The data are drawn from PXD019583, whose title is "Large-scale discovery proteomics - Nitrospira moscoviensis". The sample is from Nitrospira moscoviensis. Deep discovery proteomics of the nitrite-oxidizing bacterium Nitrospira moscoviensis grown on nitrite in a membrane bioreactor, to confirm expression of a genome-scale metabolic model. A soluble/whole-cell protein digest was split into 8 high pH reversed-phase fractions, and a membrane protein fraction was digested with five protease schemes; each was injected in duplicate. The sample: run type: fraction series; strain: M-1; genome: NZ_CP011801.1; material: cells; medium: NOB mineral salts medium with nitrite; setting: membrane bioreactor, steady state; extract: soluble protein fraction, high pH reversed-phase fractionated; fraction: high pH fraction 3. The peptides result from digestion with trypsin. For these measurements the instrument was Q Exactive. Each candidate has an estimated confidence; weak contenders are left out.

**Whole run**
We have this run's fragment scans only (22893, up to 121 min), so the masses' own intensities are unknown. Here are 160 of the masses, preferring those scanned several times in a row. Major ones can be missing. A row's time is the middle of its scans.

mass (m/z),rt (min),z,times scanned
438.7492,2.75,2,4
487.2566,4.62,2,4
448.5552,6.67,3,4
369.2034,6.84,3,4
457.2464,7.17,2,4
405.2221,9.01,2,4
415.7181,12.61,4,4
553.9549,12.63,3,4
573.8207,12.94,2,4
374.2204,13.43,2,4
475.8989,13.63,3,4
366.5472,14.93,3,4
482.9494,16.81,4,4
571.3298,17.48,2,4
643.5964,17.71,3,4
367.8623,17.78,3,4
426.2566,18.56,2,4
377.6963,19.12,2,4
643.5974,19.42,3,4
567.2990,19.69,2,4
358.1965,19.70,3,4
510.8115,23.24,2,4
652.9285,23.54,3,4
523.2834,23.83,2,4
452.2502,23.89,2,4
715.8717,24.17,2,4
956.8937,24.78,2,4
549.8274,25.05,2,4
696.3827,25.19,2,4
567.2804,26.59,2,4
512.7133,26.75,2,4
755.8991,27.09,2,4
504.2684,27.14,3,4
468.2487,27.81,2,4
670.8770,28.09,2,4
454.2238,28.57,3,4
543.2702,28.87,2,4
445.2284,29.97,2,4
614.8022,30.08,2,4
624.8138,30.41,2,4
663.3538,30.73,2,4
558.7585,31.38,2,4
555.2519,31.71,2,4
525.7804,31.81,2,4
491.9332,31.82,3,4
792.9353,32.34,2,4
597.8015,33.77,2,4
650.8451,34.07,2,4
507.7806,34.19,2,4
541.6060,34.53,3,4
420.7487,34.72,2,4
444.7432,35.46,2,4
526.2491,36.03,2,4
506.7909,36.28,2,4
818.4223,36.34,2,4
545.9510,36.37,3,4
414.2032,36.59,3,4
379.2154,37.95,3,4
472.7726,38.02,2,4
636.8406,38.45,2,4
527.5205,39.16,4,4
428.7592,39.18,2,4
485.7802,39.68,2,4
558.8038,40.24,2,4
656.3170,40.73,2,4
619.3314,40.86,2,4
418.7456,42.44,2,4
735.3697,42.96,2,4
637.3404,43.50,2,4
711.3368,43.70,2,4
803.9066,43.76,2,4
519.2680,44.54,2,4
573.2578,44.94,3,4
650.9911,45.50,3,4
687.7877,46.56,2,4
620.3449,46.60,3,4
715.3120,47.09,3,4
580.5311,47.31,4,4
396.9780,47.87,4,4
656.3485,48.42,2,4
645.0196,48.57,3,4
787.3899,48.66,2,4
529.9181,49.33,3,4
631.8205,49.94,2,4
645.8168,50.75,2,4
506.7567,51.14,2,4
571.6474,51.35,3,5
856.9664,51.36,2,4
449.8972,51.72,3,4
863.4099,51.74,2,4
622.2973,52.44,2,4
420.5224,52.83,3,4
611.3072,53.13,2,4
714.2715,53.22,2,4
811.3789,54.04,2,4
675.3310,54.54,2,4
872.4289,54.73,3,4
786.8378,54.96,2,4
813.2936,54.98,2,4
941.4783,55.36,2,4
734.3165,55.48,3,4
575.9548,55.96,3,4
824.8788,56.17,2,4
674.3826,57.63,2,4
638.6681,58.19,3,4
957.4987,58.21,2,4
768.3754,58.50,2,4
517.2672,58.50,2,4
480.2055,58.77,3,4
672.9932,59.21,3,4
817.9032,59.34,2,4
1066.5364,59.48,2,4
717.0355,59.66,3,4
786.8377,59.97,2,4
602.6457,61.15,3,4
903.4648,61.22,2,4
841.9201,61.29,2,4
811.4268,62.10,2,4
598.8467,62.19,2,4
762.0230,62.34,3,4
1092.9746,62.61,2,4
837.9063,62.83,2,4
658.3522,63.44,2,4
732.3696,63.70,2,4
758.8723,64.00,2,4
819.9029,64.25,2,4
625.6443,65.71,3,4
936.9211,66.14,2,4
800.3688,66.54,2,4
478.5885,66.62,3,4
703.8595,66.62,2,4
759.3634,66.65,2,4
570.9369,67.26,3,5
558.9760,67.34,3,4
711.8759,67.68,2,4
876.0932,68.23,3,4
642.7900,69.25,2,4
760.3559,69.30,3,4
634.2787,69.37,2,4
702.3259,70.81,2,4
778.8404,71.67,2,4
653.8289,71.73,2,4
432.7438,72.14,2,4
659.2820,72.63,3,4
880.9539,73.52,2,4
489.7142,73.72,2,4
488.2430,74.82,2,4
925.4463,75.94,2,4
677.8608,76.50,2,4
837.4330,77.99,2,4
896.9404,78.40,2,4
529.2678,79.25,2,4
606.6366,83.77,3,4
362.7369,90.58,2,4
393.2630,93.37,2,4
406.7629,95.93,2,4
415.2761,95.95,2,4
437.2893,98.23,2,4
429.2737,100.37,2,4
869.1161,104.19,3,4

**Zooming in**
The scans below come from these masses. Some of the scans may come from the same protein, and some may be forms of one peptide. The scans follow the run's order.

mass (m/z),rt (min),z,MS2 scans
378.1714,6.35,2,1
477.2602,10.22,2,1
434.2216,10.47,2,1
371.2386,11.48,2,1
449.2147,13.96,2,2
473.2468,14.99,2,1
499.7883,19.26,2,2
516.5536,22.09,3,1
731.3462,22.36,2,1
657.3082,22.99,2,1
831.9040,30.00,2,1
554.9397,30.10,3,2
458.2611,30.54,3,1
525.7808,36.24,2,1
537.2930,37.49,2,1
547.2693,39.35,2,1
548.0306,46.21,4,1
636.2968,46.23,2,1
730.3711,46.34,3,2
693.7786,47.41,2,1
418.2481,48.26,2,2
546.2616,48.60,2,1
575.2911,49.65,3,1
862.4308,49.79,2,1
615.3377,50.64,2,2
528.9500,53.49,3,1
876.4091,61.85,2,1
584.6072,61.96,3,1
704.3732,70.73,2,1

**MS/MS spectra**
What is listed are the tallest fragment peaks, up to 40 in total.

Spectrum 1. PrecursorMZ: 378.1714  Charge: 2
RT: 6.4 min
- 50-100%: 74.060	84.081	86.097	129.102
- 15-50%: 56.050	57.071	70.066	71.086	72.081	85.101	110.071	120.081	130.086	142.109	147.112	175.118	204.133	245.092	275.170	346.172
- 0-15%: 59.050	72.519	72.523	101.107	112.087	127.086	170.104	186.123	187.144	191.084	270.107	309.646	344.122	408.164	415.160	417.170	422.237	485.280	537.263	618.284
Annotated peaks: y1 +K at 147.112, y2 +G at 204.133, y3 +A at 275.170, y4 +F at 422.237, y5 +D at 537.263, y1-H2O at 129.102, y1-NH3 at 130.086, y2-H2O at 186.123, b3-CH4SO at 270.107, a2 at 191.084, prec-CH4SO++ at 346.172, immonium K-NH3 at 84.081, immonium K at 101.107, immonium F at 120.081
Matches:
  M(+15.99)ADFAGK	99%

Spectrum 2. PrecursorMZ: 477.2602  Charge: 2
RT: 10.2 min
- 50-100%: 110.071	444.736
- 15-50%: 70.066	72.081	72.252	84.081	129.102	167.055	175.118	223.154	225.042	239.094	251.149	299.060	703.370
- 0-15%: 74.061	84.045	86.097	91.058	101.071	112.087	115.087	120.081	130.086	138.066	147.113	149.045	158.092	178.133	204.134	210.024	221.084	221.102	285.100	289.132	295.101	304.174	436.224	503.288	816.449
Annotated peaks: y1 +R at 175.118, y5 at 503.288, y7 +AE at 703.370, y8 +L at 816.449, b2 +HL at 251.149, y1-NH3 at 158.092, b3-H2O at 304.174, a2 at 223.154, immonium V at 72.081, immonium E-H2O at 84.045, immonium L/I at 86.097, immonium H at 110.071, immonium R-NH3 at 112.087
Matches:
  HLAESVAAR	99%

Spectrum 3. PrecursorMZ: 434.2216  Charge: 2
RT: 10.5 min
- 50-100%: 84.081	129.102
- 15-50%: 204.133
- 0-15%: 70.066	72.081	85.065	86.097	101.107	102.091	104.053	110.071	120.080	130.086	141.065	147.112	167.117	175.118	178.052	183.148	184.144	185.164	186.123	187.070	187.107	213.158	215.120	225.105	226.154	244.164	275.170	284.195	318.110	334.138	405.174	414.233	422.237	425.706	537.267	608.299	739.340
Compared with scan 1, this peptide measures about 112.10 Da heavier. The peaks in common include scan 1's y1, y2, y3, y4 and y5.
Annotated peaks: y1 +K at 147.112, y2 +G at 204.133, y3 +A at 275.170, y4 +F at 422.237, y5 +D at 537.267, y6 +A at 608.299, y7 +M at 739.340, y1-H2O at 129.102, y1-NH3 at 130.086, y2-H2O at 186.123, y2-NH3 at 187.107, a1 at 101.107, prec-NH3++ at 425.706, internal MAD at 318.110, internal ADF at 334.138, internal ADFA at 405.174, immonium K-NH3 at 84.081, immonium M at 104.053, immonium F at 120.080
Matches:
  KMADFAGK	99%

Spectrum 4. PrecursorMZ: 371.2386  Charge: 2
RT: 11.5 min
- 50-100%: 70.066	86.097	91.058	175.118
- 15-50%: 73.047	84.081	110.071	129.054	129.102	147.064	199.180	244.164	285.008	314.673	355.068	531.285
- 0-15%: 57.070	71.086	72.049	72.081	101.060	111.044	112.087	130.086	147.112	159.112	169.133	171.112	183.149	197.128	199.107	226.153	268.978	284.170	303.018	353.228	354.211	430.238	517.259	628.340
Annotated peaks: -
Matches: no peptide assigned

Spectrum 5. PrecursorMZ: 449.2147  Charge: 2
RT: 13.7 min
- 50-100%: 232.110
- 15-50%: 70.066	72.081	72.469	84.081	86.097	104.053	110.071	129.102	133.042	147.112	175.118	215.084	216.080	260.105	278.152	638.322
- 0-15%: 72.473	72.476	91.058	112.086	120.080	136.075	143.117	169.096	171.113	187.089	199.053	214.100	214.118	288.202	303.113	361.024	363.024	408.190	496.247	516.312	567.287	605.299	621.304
Annotated peaks: y1 +R at 175.118, y4 +AYS at 496.247, y5 +A at 567.287, y6 +A at 638.322, b2 +C(+57.02)V at 260.105, y3-NH3 at 408.190, a1 at 133.042, a2 at 232.110, internal AAA at 214.118, immonium V at 72.081, immonium R-NH3 at 112.086, immonium Y at 136.075
Matches:
  C(+57.02)VAAAYSR	99%

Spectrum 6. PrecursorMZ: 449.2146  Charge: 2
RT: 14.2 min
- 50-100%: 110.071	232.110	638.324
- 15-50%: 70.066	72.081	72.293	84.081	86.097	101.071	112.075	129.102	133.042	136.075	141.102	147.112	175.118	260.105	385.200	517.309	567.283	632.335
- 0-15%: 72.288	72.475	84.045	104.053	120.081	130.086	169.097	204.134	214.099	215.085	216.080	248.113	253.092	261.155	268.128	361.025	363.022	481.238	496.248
Same precursor as scan 5 and at about the same time. Recurring here: that scan's b2, y1, y4, y5 and y6.
Annotated peaks: y1 +R at 175.118, y4 +AYS at 496.248, y5 +A at 567.283, y6 +A at 638.324, b2 +C(+57.02)V at 260.105, a1 at 133.042, a2 at 232.110, immonium V at 72.081, immonium Y at 136.075
Matches:
  C(+57.02)VAAAYSR	99%

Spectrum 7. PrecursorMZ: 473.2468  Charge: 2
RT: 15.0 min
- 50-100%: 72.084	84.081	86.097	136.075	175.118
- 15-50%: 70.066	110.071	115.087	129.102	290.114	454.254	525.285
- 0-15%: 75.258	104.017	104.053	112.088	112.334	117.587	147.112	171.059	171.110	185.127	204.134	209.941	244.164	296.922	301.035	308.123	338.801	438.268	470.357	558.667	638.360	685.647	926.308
Annotated peaks: y1 +R at 175.118, y4 +AAH at 454.254, y5 +A at 525.285, b3 +GSY at 308.123, b3-H2O at 290.114, internal LA at 185.127, immonium L/I at 86.097, immonium H at 110.071, immonium R-NH3 at 112.088, immonium Y at 136.075
Matches:
  GSYLAAAHR	70%
  none of these	30%

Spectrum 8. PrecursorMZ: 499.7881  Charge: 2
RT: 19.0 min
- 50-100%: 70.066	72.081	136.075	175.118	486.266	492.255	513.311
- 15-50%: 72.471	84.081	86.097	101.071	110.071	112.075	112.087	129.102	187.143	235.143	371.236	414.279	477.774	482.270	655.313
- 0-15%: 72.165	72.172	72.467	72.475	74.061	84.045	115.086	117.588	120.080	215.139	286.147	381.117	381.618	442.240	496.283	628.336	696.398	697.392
Annotated peaks: y1 +R at 175.118, y4 +PIQ at 513.311, y5 +D at 628.336, b2 +TL at 215.139, b3 +R at 371.236, b4 +D at 486.266, b6 +PI at 696.398, y2-NH3 at 286.147, y4-NH3 at 496.283, a1 at 74.061, a2 at 187.143, internal LRDP at 482.270, immonium P at 70.066, immonium Q-NH3 at 84.045, immonium L/I at 86.097, immonium Q at 101.071, immonium R-NH3 at 112.087
Matches:
  TLRDPIQR	99%

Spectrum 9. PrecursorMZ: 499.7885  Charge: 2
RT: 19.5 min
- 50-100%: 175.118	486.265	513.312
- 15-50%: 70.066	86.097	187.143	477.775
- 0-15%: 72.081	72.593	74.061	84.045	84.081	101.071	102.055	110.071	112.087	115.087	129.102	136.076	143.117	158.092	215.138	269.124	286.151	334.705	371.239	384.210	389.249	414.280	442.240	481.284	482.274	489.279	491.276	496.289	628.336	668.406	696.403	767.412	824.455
Same precursor as scan 8 and at about the same time. The peaks in common include scan 8's b2, b3, b4, b6, y1, y4 and y5.
Annotated peaks: y1 +R at 175.118, y4 +PIQ at 513.312, y5 +D at 628.336, b2 +TL at 215.138, b3 +R at 371.239, b4 +D at 486.265, b6 +PI at 696.403, b7 +Q at 824.455, y1-NH3 at 158.092, y2-NH3 at 286.151, y4-NH3 at 496.289, y6-NH3 at 767.412, y6-NH3++ at 384.210, a1 at 74.061, a2 at 187.143, a6 at 668.406, prec-NH3++ at 491.276, immonium P at 70.066, immonium Q-NH3 at 84.045, immonium L/I at 86.097, immonium Q at 101.071, immonium R-NH3 at 112.087
Matches:
  TLRDPIQR	99%

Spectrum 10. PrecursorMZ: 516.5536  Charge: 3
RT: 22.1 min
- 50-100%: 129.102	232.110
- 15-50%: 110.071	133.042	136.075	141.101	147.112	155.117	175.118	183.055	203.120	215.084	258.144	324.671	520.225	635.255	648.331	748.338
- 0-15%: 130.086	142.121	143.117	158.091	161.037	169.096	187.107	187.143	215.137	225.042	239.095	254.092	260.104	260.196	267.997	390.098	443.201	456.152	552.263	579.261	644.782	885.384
Annotated peaks: y1 +R at 175.118, y4 +NC(+57.02)A at 520.225, y5 +D at 635.255, y6 +I at 748.338, y7 +H at 885.384, y7++ at 443.201, y10++ +GTN at 579.261, y11++ +M at 644.782, b2 +C(+57.02)V at 260.104, y1-NH3 at 158.091, a1 at 133.042, a2 at 232.110, immonium H at 110.071
Matches:
  C(+57.02)VMGTNHIDNC(+57.02)AR	99%

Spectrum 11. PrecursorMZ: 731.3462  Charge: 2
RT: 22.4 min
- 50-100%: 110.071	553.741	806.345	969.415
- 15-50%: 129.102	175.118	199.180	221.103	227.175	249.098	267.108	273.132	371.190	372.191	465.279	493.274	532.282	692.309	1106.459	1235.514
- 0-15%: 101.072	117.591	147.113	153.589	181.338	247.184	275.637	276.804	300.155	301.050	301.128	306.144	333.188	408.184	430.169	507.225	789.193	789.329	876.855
Annotated peaks: y1 +R at 175.118, y5 at 532.282, y6 +C(+57.02) at 692.309, y7 +N at 806.345, y8 +Y at 969.415, y9 +H at 1106.459, y9++ at 553.741, y10 +E at 1235.514, b2 +LL at 227.175, b4 +EH at 493.274, y7-NH3 at 789.329, a2 at 199.180, a4 at 465.279, internal EH-H2O at 249.098, internal EH at 267.108, internal HY-CO at 273.132, internal HY at 301.128, internal EHY at 430.169, immonium H at 110.071
Matches:
  LLEHYNC(+57.02)GAQTR	99%

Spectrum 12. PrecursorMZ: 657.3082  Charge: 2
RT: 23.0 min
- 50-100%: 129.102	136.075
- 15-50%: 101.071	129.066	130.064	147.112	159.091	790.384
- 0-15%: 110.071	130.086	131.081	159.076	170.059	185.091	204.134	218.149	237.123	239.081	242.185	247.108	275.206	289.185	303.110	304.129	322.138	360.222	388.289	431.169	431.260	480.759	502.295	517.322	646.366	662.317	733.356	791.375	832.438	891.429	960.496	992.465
Annotated peaks: y1 +K at 147.112, y2 +A at 218.149, y3 +A at 289.185, y4 +A at 360.222, y5 +A at 431.260, y6 +A at 502.295, y7 +C(+57.02) at 662.317, y8 +A at 733.356, y9 +G at 790.384, y10 +T at 891.429, y11 +T at 992.465, b2 +TG at 159.076, b3 +Y at 322.138, y1-H2O at 129.102, y1-NH3 at 130.086, b3-H2O at 304.129, a2 at 131.081, internal GA-CO at 101.071, internal GA at 129.066, internal AC(+57.02)A at 303.110, immonium Y at 136.075
Matches:
  TGYTTGAC(+57.02)AAAAAK	99%

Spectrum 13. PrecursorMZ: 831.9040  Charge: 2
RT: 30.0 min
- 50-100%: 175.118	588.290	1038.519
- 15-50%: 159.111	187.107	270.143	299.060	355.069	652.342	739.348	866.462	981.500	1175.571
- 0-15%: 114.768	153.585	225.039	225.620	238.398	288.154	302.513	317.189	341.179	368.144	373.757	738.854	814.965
Annotated peaks: y1 +R at 175.118, y3 +AA at 317.189, y6 +YTA at 652.342, y8 +TI at 866.462, y9 +D at 981.500, y10 +G at 1038.519, y11 +H at 1175.571, y11++ at 588.290, y14++ +TAE at 738.854, b2 +SV at 187.107, b3 +T at 288.154, b3-H2O at 270.143, b4-H2O at 341.179, a2 at 159.111
Matches:
  SVTAEHGDTIYTAAAR	99%

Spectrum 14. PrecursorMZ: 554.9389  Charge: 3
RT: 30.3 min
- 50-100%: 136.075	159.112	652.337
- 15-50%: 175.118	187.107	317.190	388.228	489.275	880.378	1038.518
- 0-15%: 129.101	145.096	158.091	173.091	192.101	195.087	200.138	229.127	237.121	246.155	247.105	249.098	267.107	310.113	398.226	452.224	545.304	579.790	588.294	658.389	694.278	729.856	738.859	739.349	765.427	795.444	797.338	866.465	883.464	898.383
The same neutral mass as scan 13, at another charge and at about the same time. Shared peaks include scan 13's b2, y1, y3, y6, y8, y10, y11++ and y14++.
Annotated peaks: y1 +R at 175.118, y2 +A at 246.155, y3 +A at 317.190, y4 +A at 388.228, y5 +T at 489.275, y6 +Y at 652.337, y7 +I at 765.427, y8 +T at 866.465, y10 +GD at 1038.518, y11++ +H at 588.294, y14++ +TAE at 738.859, b2 +SV at 187.107, b8 at 797.338, b9 +T at 898.383, y1-NH3 at 158.091, y2-NH3 at 229.127, y14-H2O++ at 729.856, b9-H2O at 880.378, a2 at 159.112, internal TA-CO at 145.096, internal TA at 173.091, internal HG at 195.087, internal EH-H2O at 249.098, internal EH at 267.107, internal HGD at 310.113, immonium Y at 136.075
Matches:
  SVTAEHGDTIYTAAAR	99%

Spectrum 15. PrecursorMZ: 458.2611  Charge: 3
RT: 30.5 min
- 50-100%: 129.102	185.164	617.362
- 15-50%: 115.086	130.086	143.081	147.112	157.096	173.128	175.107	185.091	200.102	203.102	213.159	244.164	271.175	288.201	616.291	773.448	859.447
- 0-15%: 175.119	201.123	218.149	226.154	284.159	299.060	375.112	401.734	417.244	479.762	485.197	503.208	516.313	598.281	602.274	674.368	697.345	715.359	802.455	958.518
Annotated peaks: y1 +K at 147.112, y2 +P at 244.164, y8 at 859.447, y9 +V at 958.518, y9++ at 479.762, b2 +VI at 213.159, y1-H2O at 129.102, y1-NH3 at 130.086, y2-H2O at 226.154, a2 at 185.164, internal GSDD at 375.112
Matches:
  VITTVGSDDKIPK	90%

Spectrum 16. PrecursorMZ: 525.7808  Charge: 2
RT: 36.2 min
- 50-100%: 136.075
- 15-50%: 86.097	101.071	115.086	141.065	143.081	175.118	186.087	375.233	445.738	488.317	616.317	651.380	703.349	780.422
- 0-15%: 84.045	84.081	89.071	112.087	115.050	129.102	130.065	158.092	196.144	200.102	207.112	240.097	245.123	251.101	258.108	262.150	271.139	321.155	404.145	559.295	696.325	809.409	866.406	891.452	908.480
Annotated peaks: y1 +R at 175.118, y2 +S at 262.150, y3 +L at 375.233, y4 +L at 488.317, y5 +Y at 651.380, y6 +E at 780.422, y7 +Q at 908.480, b2 +AA at 143.081, b3 +Q at 271.139, y1-NH3 at 158.092, y2-NH3 at 245.123, y7-NH3 at 891.452, y7-H2O++ at 445.738, a2 at 115.086, internal AQ at 200.102, internal QE-H2O at 240.097, internal QE at 258.108, immonium E-H2O at 84.045, immonium L/I at 86.097, immonium Q at 101.071, immonium R-NH3 at 112.087, immonium Y at 136.075
Matches:
  AAQEYLLSR	99%
Probably co-isolated: GGAYSGPTWR, charge 2, m/z 526.25; its peaks: b2 at 115.050, b3 at 186.087, y4 at 559.295, y5 at 616.317, y6 at 703.349

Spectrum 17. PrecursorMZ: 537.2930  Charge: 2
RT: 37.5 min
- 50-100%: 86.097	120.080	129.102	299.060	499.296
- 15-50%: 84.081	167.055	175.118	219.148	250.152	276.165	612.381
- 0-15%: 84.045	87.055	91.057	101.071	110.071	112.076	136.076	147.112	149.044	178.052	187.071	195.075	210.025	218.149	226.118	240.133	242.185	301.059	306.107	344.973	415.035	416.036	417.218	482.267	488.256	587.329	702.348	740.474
Annotated peaks: y1 +R at 175.118, y5 at 417.218, y6 +A at 488.256, y7 +V at 587.329, y8 +D at 702.348, b3-H2O at 240.133, immonium L/I at 86.097
Matches:
  GTVLDVAAGGGR isolated at M+1	80%
  none of these	20%

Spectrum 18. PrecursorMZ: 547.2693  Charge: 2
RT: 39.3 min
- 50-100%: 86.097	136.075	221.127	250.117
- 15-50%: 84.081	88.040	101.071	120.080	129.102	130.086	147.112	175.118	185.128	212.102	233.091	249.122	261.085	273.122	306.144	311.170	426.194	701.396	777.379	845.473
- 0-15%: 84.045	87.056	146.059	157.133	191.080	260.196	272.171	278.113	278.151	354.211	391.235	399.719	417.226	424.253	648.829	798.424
Annotated peaks: y1 +K at 147.112, y2 +M at 278.151, y3 +I at 391.235, y6 +PNV at 701.396, b2 +NY at 278.113, y1-H2O at 129.102, y1-NH3 at 130.086, b2-NH3 at 261.085, a1 at 87.056, a2 at 250.117, internal PN at 212.102, internal PNV at 311.170, internal PNVI at 424.253, internal DPNV at 426.194, immonium K-NH3 at 84.081, immonium L/I at 86.097, immonium D at 88.040, immonium Y at 136.075
Matches:
  NYDPNVIMK	99%

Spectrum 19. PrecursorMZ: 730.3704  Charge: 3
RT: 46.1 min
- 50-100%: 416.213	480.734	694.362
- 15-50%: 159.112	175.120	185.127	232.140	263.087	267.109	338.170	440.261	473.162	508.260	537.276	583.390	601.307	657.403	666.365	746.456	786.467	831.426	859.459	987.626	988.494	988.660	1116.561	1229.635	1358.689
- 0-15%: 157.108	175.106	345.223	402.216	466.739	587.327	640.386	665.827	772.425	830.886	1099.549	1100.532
Annotated peaks: y1 +R at 175.120, y2 +G at 232.140, y3 +L at 345.223, y6 +QAL at 657.403, y7 +D at 772.425, y8 +S at 859.459, y9 +E at 988.494, y10 +Q at 1116.561, y11 +L at 1229.635, y12 +E at 1358.689, b4 at 508.260, b6 +SV at 694.362, b7 +H at 831.426, b7++ at 416.213, b8++ +E at 480.734, b9++ +L at 537.276, b10++ +Q at 601.307, b11++ +E at 665.827, b14++ +SDQ at 830.886, y1-H2O at 157.108, a6 at 666.365, internal AL at 185.127, internal HE at 267.109
Matches:
  RHVDSVHELQESDQALLGR	99%

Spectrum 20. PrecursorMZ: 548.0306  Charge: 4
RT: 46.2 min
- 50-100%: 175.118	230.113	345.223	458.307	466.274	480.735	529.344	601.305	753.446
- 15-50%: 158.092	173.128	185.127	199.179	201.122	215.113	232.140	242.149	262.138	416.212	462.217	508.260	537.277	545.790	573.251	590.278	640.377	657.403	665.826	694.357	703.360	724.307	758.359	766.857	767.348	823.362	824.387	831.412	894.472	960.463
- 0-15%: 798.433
The same neutral mass as scan 19, in a different charge state and at about the same time. The peaks in common include that scan's b8++, b9++, b10++, b11++, y1, y2, y3 and y6.
Annotated peaks: y1 +R at 175.118, y2 +G at 232.140, y3 +L at 345.223, y4 +L at 458.307, y5 +A at 529.344, y6 +Q at 657.403, b4 at 508.260, b6 +SV at 694.357, b7 +H at 831.412, b7++ at 416.212, b8 +E at 960.463, b8++ at 480.735, b9++ +L at 537.277, b10++ +Q at 601.305, b11++ +E at 665.826, b13++ +SD at 766.857, y1-NH3 at 158.092, y2-NH3 at 215.113, y6-NH3 at 640.377, internal AL at 185.127, internal LQ at 242.149
Matches:
  RHVDSVHELQESDQALLGR	99%

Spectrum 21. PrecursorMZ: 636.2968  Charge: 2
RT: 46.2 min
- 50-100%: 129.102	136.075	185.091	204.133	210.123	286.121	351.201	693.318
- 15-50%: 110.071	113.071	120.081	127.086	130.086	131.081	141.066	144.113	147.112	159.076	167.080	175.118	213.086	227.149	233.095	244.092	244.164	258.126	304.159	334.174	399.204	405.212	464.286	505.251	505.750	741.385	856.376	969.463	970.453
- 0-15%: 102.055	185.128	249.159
Annotated peaks: y1 +K at 147.112, y2 +G at 204.133, y3 +F at 351.201, y4 +L at 464.286, y6 +NY at 741.385, b2 +GT at 159.076, y1-H2O at 129.102, y1-NH3 at 130.086, y3-NH3 at 334.174, b2-H2O at 141.066, a2 at 131.081, immonium E at 102.055, immonium F at 120.081, immonium Y at 136.075
Matches:
  GTNEENYLFGK	99%

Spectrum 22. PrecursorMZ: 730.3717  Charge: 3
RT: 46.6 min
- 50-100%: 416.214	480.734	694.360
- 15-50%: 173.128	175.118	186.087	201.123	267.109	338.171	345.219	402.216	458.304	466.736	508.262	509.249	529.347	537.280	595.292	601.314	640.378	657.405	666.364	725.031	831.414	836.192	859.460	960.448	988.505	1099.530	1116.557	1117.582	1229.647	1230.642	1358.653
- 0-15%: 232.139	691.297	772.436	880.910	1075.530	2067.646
Same neutral mass as scan 20, at another charge and at about the same time. Recurring here: that scan's b9++, b10++, y1, y2, y3, y4, y5 and y6.
Annotated peaks: y1 +R at 175.118, y2 +G at 232.139, y3 +L at 345.219, y4 +L at 458.304, y5 +A at 529.347, y6 +Q at 657.405, y7 +D at 772.436, y8 +S at 859.460, y9 +E at 988.505, y10 +Q at 1116.557, y11 +L at 1229.647, b4 at 508.262, b5 +S at 595.292, b6 +V at 694.360, b7 +H at 831.414, b7++ at 416.214, b8 +E at 960.448, b8++ at 480.734, b9++ +L at 537.280, b10++ +Q at 601.314, y6-NH3 at 640.378, y10-NH3 at 1099.530, a6 at 666.364, internal HE at 267.109, y11 M+1 at 1230.642
Matches:
  RHVDSVHELQESDQALLGR	99%

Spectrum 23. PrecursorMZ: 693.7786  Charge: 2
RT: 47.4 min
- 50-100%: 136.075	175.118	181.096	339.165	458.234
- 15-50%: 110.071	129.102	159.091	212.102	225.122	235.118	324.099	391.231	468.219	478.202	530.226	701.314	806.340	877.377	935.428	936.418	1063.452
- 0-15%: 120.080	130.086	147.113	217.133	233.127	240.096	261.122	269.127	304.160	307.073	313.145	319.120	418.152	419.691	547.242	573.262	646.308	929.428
Annotated peaks: y1 +R at 175.118, y4 +QED at 547.242, y5 +V at 646.308, y6 +C(+57.02) at 806.340, y7 +A at 877.377, y8 +W at 1063.452, b2 +YC(+57.02) at 324.099, internal C(+57.02)WA at 418.152, immonium Y at 136.075, immonium W at 159.091
Matches:
  YC(+57.02)WAC(+57.02)VQEDR	99%

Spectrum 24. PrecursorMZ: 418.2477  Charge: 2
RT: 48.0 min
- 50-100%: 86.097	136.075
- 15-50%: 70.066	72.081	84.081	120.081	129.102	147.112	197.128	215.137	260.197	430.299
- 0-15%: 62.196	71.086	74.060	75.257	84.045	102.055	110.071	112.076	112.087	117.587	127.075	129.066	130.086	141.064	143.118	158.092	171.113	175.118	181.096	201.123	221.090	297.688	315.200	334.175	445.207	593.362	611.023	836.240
Annotated peaks: y1 +K at 147.112, y2 +L at 260.197, y4 +GL at 430.299, y5 +Y at 593.362, y1-H2O at 129.102, y1-NH3 at 130.086, b4-H2O at 445.207, a1 at 102.055, a2 at 215.137, internal GL-CO at 143.118, internal GL at 171.113, internal YG at 221.090, internal IYG at 334.175, immonium E-H2O at 84.045, immonium K-NH3 at 84.081, immonium L/I at 86.097, immonium Y at 136.075
Matches:
  EIYGLLK	98%

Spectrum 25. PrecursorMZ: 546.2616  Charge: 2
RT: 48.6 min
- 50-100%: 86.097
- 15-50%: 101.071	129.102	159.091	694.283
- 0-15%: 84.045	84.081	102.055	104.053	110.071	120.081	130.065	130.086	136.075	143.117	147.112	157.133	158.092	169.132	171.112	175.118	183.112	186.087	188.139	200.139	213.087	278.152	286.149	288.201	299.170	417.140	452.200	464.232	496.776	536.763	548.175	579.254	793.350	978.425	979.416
Annotated peaks: y1 +K at 147.112, y2 +M at 278.152, y3 +W at 464.232, y4 +D at 579.254, y5 +N(+0.98) at 694.283, y6 +V at 793.350, y8 +GQ at 978.425, b2 +LG at 171.112, b3 +Q at 299.170, y1-H2O at 129.102, y1-NH3 at 130.086, y7-H2O++ at 452.200, a2 at 143.117, internal GQ-CO at 158.092, internal GQ at 186.087, internal N(+0.98)DW at 417.140, internal N(+0.98)DWM at 548.175, immonium Q-NH3 at 84.045, immonium K-NH3 at 84.081, immonium L/I at 86.097, immonium Q at 101.071, immonium M at 104.053, immonium W at 159.091
Matches:
  LGQVN(+0.98)DWMK	99%

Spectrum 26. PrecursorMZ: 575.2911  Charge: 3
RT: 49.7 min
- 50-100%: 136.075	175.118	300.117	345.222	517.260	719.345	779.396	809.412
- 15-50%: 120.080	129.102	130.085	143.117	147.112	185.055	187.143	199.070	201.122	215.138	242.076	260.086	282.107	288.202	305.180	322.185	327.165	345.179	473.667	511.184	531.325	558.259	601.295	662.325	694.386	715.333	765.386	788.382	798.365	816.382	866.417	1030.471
Annotated peaks: y1 +R at 175.118, y5 at 531.325, y6 +Y at 694.386, y7 +D at 809.412, b5 at 601.295, b6 +N at 715.333, b7 +T at 816.382, b9 +VD at 1030.471, b2-H2O at 185.055, b7-H2O at 798.365, a7 at 788.382, immonium Y at 136.075
Matches:
  SDRLENTVDYATIAR	99%

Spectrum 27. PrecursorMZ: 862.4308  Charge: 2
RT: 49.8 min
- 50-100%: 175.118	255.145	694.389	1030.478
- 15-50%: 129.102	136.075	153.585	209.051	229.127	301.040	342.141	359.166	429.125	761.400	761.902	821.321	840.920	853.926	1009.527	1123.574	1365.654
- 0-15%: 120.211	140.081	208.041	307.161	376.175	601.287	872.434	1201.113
Same neutral mass as scan 26, at another charge and at about the same time. The peaks in common include that scan's b5, b9, y1 and y6.
Annotated peaks: y1 +R at 175.118, y6 at 694.389, y9 +TVD at 1009.527, y10 +N at 1123.574, y13++ +RLE at 761.400, b3 +SDR at 359.166, b5 +LE at 601.287, b9 at 1030.478, y2-NH3 at 229.127, b3-NH3 at 342.141, prec-NH3++ at 853.926, immonium Y at 136.075, y13++ M+1 at 761.902
Matches:
  SDRLENTVDYATIAR	99%

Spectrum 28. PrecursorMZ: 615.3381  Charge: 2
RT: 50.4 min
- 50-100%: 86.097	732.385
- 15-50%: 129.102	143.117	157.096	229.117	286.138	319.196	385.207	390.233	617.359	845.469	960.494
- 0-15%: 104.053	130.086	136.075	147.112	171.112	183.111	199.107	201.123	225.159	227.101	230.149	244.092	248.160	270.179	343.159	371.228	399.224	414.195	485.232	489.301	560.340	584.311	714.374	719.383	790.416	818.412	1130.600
Annotated peaks: y1 +K at 147.112, y2 +T at 248.160, y3 +A at 319.196, y4 +A at 390.233, y5 +V at 489.301, y6 +A at 560.340, y7 +G at 617.359, y8 +N(+0.98) at 732.385, y9 +L at 845.469, y10 +D at 960.494, y12 +GL at 1130.600, b2 +VG at 157.096, b3 +L at 270.179, b4 +D at 385.207, y1-NH3 at 130.086, y2-H2O at 230.149, y8-H2O at 714.374, a2 at 129.102, internal GL-CO at 143.117, internal GL at 171.112, internal LD-CO at 201.123, internal LD at 229.117, internal N(+0.98)GA at 244.092, internal GLD at 286.138, internal N(+0.98)GAV at 343.159, internal GLDL at 399.224, immonium L/I at 86.097
Matches:
  VGLDLN(+0.98)GAVAATK	99%

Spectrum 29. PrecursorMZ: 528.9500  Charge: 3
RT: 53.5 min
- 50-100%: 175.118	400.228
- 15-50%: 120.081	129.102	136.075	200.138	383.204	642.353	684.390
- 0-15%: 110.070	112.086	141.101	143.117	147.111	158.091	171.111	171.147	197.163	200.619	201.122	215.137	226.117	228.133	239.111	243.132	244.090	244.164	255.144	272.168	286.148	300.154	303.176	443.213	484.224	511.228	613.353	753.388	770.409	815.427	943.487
Annotated peaks: y1 +R at 175.118, y3 +GA at 303.176, y4 +P at 400.228, y4++ at 200.619, y6 +LE at 642.353, y7 +Q at 770.409, b5 at 613.353, b6 +A at 684.390, b7 +M at 815.427, b8 +Q at 943.487, y1-NH3 at 158.091, y3-NH3 at 286.148, y4-NH3 at 383.204, y7-NH3 at 753.388, internal LE-CO at 215.137, internal PGA at 226.117, internal LE at 243.132, internal LEEA at 443.213, immonium R-NH3 at 112.086
Matches:
  KILEEAMQLEPGAR	99%

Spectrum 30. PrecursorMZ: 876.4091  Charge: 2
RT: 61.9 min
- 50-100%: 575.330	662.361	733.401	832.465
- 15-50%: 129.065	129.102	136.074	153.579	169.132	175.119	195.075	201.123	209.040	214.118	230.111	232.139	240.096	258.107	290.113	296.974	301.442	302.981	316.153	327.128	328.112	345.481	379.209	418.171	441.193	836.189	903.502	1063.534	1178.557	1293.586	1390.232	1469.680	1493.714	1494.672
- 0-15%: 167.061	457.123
Annotated peaks: y1 +R at 175.119, y2 +G at 232.139, y3 +F at 379.209, y5 +PV at 575.330, y6 +S at 662.361, y7 +A at 733.401, y8 +V at 832.465, y9 +A at 903.502, y10 +C(+57.02) at 1063.534, y11 +D at 1178.557, y12 +D at 1293.586, y14 +SL at 1493.714, b2 +QE at 258.107, b2-H2O at 240.096, b3-H2O at 327.128, b3-NH3 at 328.112, b4-NH3 at 441.193, a2 at 230.111, internal SL at 201.123
Matches:
  QESLDDC(+57.02)AVASPVFGR isolated at M+1	99%

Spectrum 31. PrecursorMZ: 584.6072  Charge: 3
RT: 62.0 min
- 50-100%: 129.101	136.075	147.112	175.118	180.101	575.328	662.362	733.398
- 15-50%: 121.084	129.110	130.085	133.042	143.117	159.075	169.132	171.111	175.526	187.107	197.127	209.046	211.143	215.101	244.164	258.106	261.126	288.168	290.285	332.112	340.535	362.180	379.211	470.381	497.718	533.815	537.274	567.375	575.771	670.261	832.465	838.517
Annotated peaks: y1 +R at 175.118, y3 +FG at 379.211, y5 +PV at 575.328, y5++ at 288.168, y6 +S at 662.362, y7 +A at 733.398, y8 +V at 832.465, b2 +QE at 258.106, y3-NH3 at 362.180, b6-H2O at 670.261, immonium C(cam) at 133.042
Matches:
  QESLDDC(+57.02)AVASPVFGR isolated at M+1	90%

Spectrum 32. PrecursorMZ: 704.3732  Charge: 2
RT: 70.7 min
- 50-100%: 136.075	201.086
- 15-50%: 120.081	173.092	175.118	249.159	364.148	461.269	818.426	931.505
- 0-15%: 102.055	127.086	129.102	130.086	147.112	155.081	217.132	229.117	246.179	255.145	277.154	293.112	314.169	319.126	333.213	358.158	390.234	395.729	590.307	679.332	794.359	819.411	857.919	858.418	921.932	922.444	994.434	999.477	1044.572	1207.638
Annotated peaks: y1 +K at 147.112, y2 +V at 246.179, y3 +S at 333.213, y4 +G at 390.234, y5 +A at 461.269, y9 at 931.505, b2 +AE at 201.086, b3 +Y at 364.148, b7 at 818.426, y1-H2O at 129.102, y1-NH3 at 130.086, a2 at 173.092, internal LD at 229.117, internal YL-CO at 249.159, internal YL at 277.154, internal EY at 293.112, internal LEA at 314.169, internal DLE at 358.158, immonium E at 102.055, immonium Y at 136.075
Matches:
  AEYLLDLEAGSVK	90%

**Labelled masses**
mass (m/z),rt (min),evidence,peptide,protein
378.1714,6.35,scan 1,M(+15.99)ADFAGK,aclB
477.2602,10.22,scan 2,HLAESVAAR,DUF507 domain-containing protein (A0A0K2GA85)
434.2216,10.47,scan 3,KMADFAGK,aclB
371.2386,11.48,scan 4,unknown,-
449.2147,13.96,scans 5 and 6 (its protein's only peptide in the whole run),C(+57.02)VAAAYSR,Transglycosylase SLT domain-containing protein (A0A0K2G7B5) (rests on one peptide)
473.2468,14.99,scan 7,GSYLAAAHR (uncertain),"Outer membrane lipoprotein BamD-like domain-containing protein (A0A0K2G847), if the peptide is right"
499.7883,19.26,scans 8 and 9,TLRDPIQR,hscB
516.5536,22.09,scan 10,C(+57.02)VMGTNHIDNC(+57.02)AR,fdsA
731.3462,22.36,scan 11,LLEHYNC(+57.02)GAQTR,fdsA
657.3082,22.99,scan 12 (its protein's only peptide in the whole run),TGYTTGAC(+57.02)AAAAAK,cbiD (rests on one peptide)
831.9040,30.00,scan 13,SVTAEHGDTIYTAAAR,fdsA
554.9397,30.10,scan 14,SVTAEHGDTIYTAAAR,fdsA
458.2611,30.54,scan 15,VITTVGSDDKIPK,Putative NAD-dependent alcohol dehydrogenase (A0A0K2GB28)
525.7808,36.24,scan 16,AAQEYLLSR,Putative NAD-dependent alcohol dehydrogenase (A0A0K2GB28)
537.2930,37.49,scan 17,GTVLDVAAGGGR isolated at M+1 (uncertain),"7,8-dihydroneopterin aldolase (A0A0K2GA86), if the peptide is right"
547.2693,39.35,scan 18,NYDPNVIMK,Outer membrane lipoprotein BamD-like domain-containing protein (A0A0K2G847)
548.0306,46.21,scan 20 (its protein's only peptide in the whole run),RHVDSVHELQESDQALLGR,Putative HIT-like protein (A0A0K2G8L1) (rests on one peptide)
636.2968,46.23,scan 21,GTNEENYLFGK,fdsA
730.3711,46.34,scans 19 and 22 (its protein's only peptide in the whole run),RHVDSVHELQESDQALLGR,Putative HIT-like protein (A0A0K2G8L1) (rests on one peptide)
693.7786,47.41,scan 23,YC(+57.02)WAC(+57.02)VQEDR,TniQ domain-containing protein (A0A0K2G7H6)
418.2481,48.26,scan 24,EIYGLLK,Type I restriction enzyme endonuclease subunit (A0A0K2GA96)
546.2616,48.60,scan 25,LGQVN(+0.98)DWMK,aclB
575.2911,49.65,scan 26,SDRLENTVDYATIAR,"7,8-dihydroneopterin aldolase (A0A0K2GA86)"
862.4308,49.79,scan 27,SDRLENTVDYATIAR,"7,8-dihydroneopterin aldolase (A0A0K2GA86)"
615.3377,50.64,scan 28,VGLDLN(+0.98)GAVAATK,aclB
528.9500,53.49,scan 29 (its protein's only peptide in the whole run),KILEEAMQLEPGAR,Addiction module antitoxin RelB (A0A0K2GBQ8) (rests on one peptide)
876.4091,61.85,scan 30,QESLDDC(+57.02)AVASPVFGR isolated at M+1,TniQ domain-containing protein (A0A0K2G7H6)
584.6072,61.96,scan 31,QESLDDC(+57.02)AVASPVFGR isolated at M+1,TniQ domain-containing protein (A0A0K2G7H6)
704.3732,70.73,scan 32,AEYLLDLEAGSVK,hscB

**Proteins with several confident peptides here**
- Scans 1, 3, 25 and 28: 4 peptides of ATP-citrate lyase, beta subunit (aclB, A0A0K2G827). These scans cover residues 35-43, 66-78 and 167-174 of its 398 residues.
- Scans 8, 9 and 32: 2 peptides of Co-chaperone protein HscB (Hsc20) (hscB, A0A0K2GIA3). These scans cover residues 104-124 of its 236 residues.
- Scans 10, 11, 13, 14 and 21: 4 peptides of Formate dehydrogenase, alpha subunit (fdsA, A0A0K2GHV6). These scans cover residues 9-24, 323-333, 337-349 and 788-799 of its 916 residues.
- Scans 15 and 16: 2 peptides of Putative NAD-dependent alcohol dehydrogenase (NITMOv2_1733, A0A0K2GB28). These scans cover residues 194-206 and 324-332 of its 342 residues.
- Scans 23, 30 and 31: 2 peptides of TniQ domain-containing protein (NITMOv2_0117, A0A0K2G7H6). These scans cover residues 128-137 and 360-375 of its 378 residues.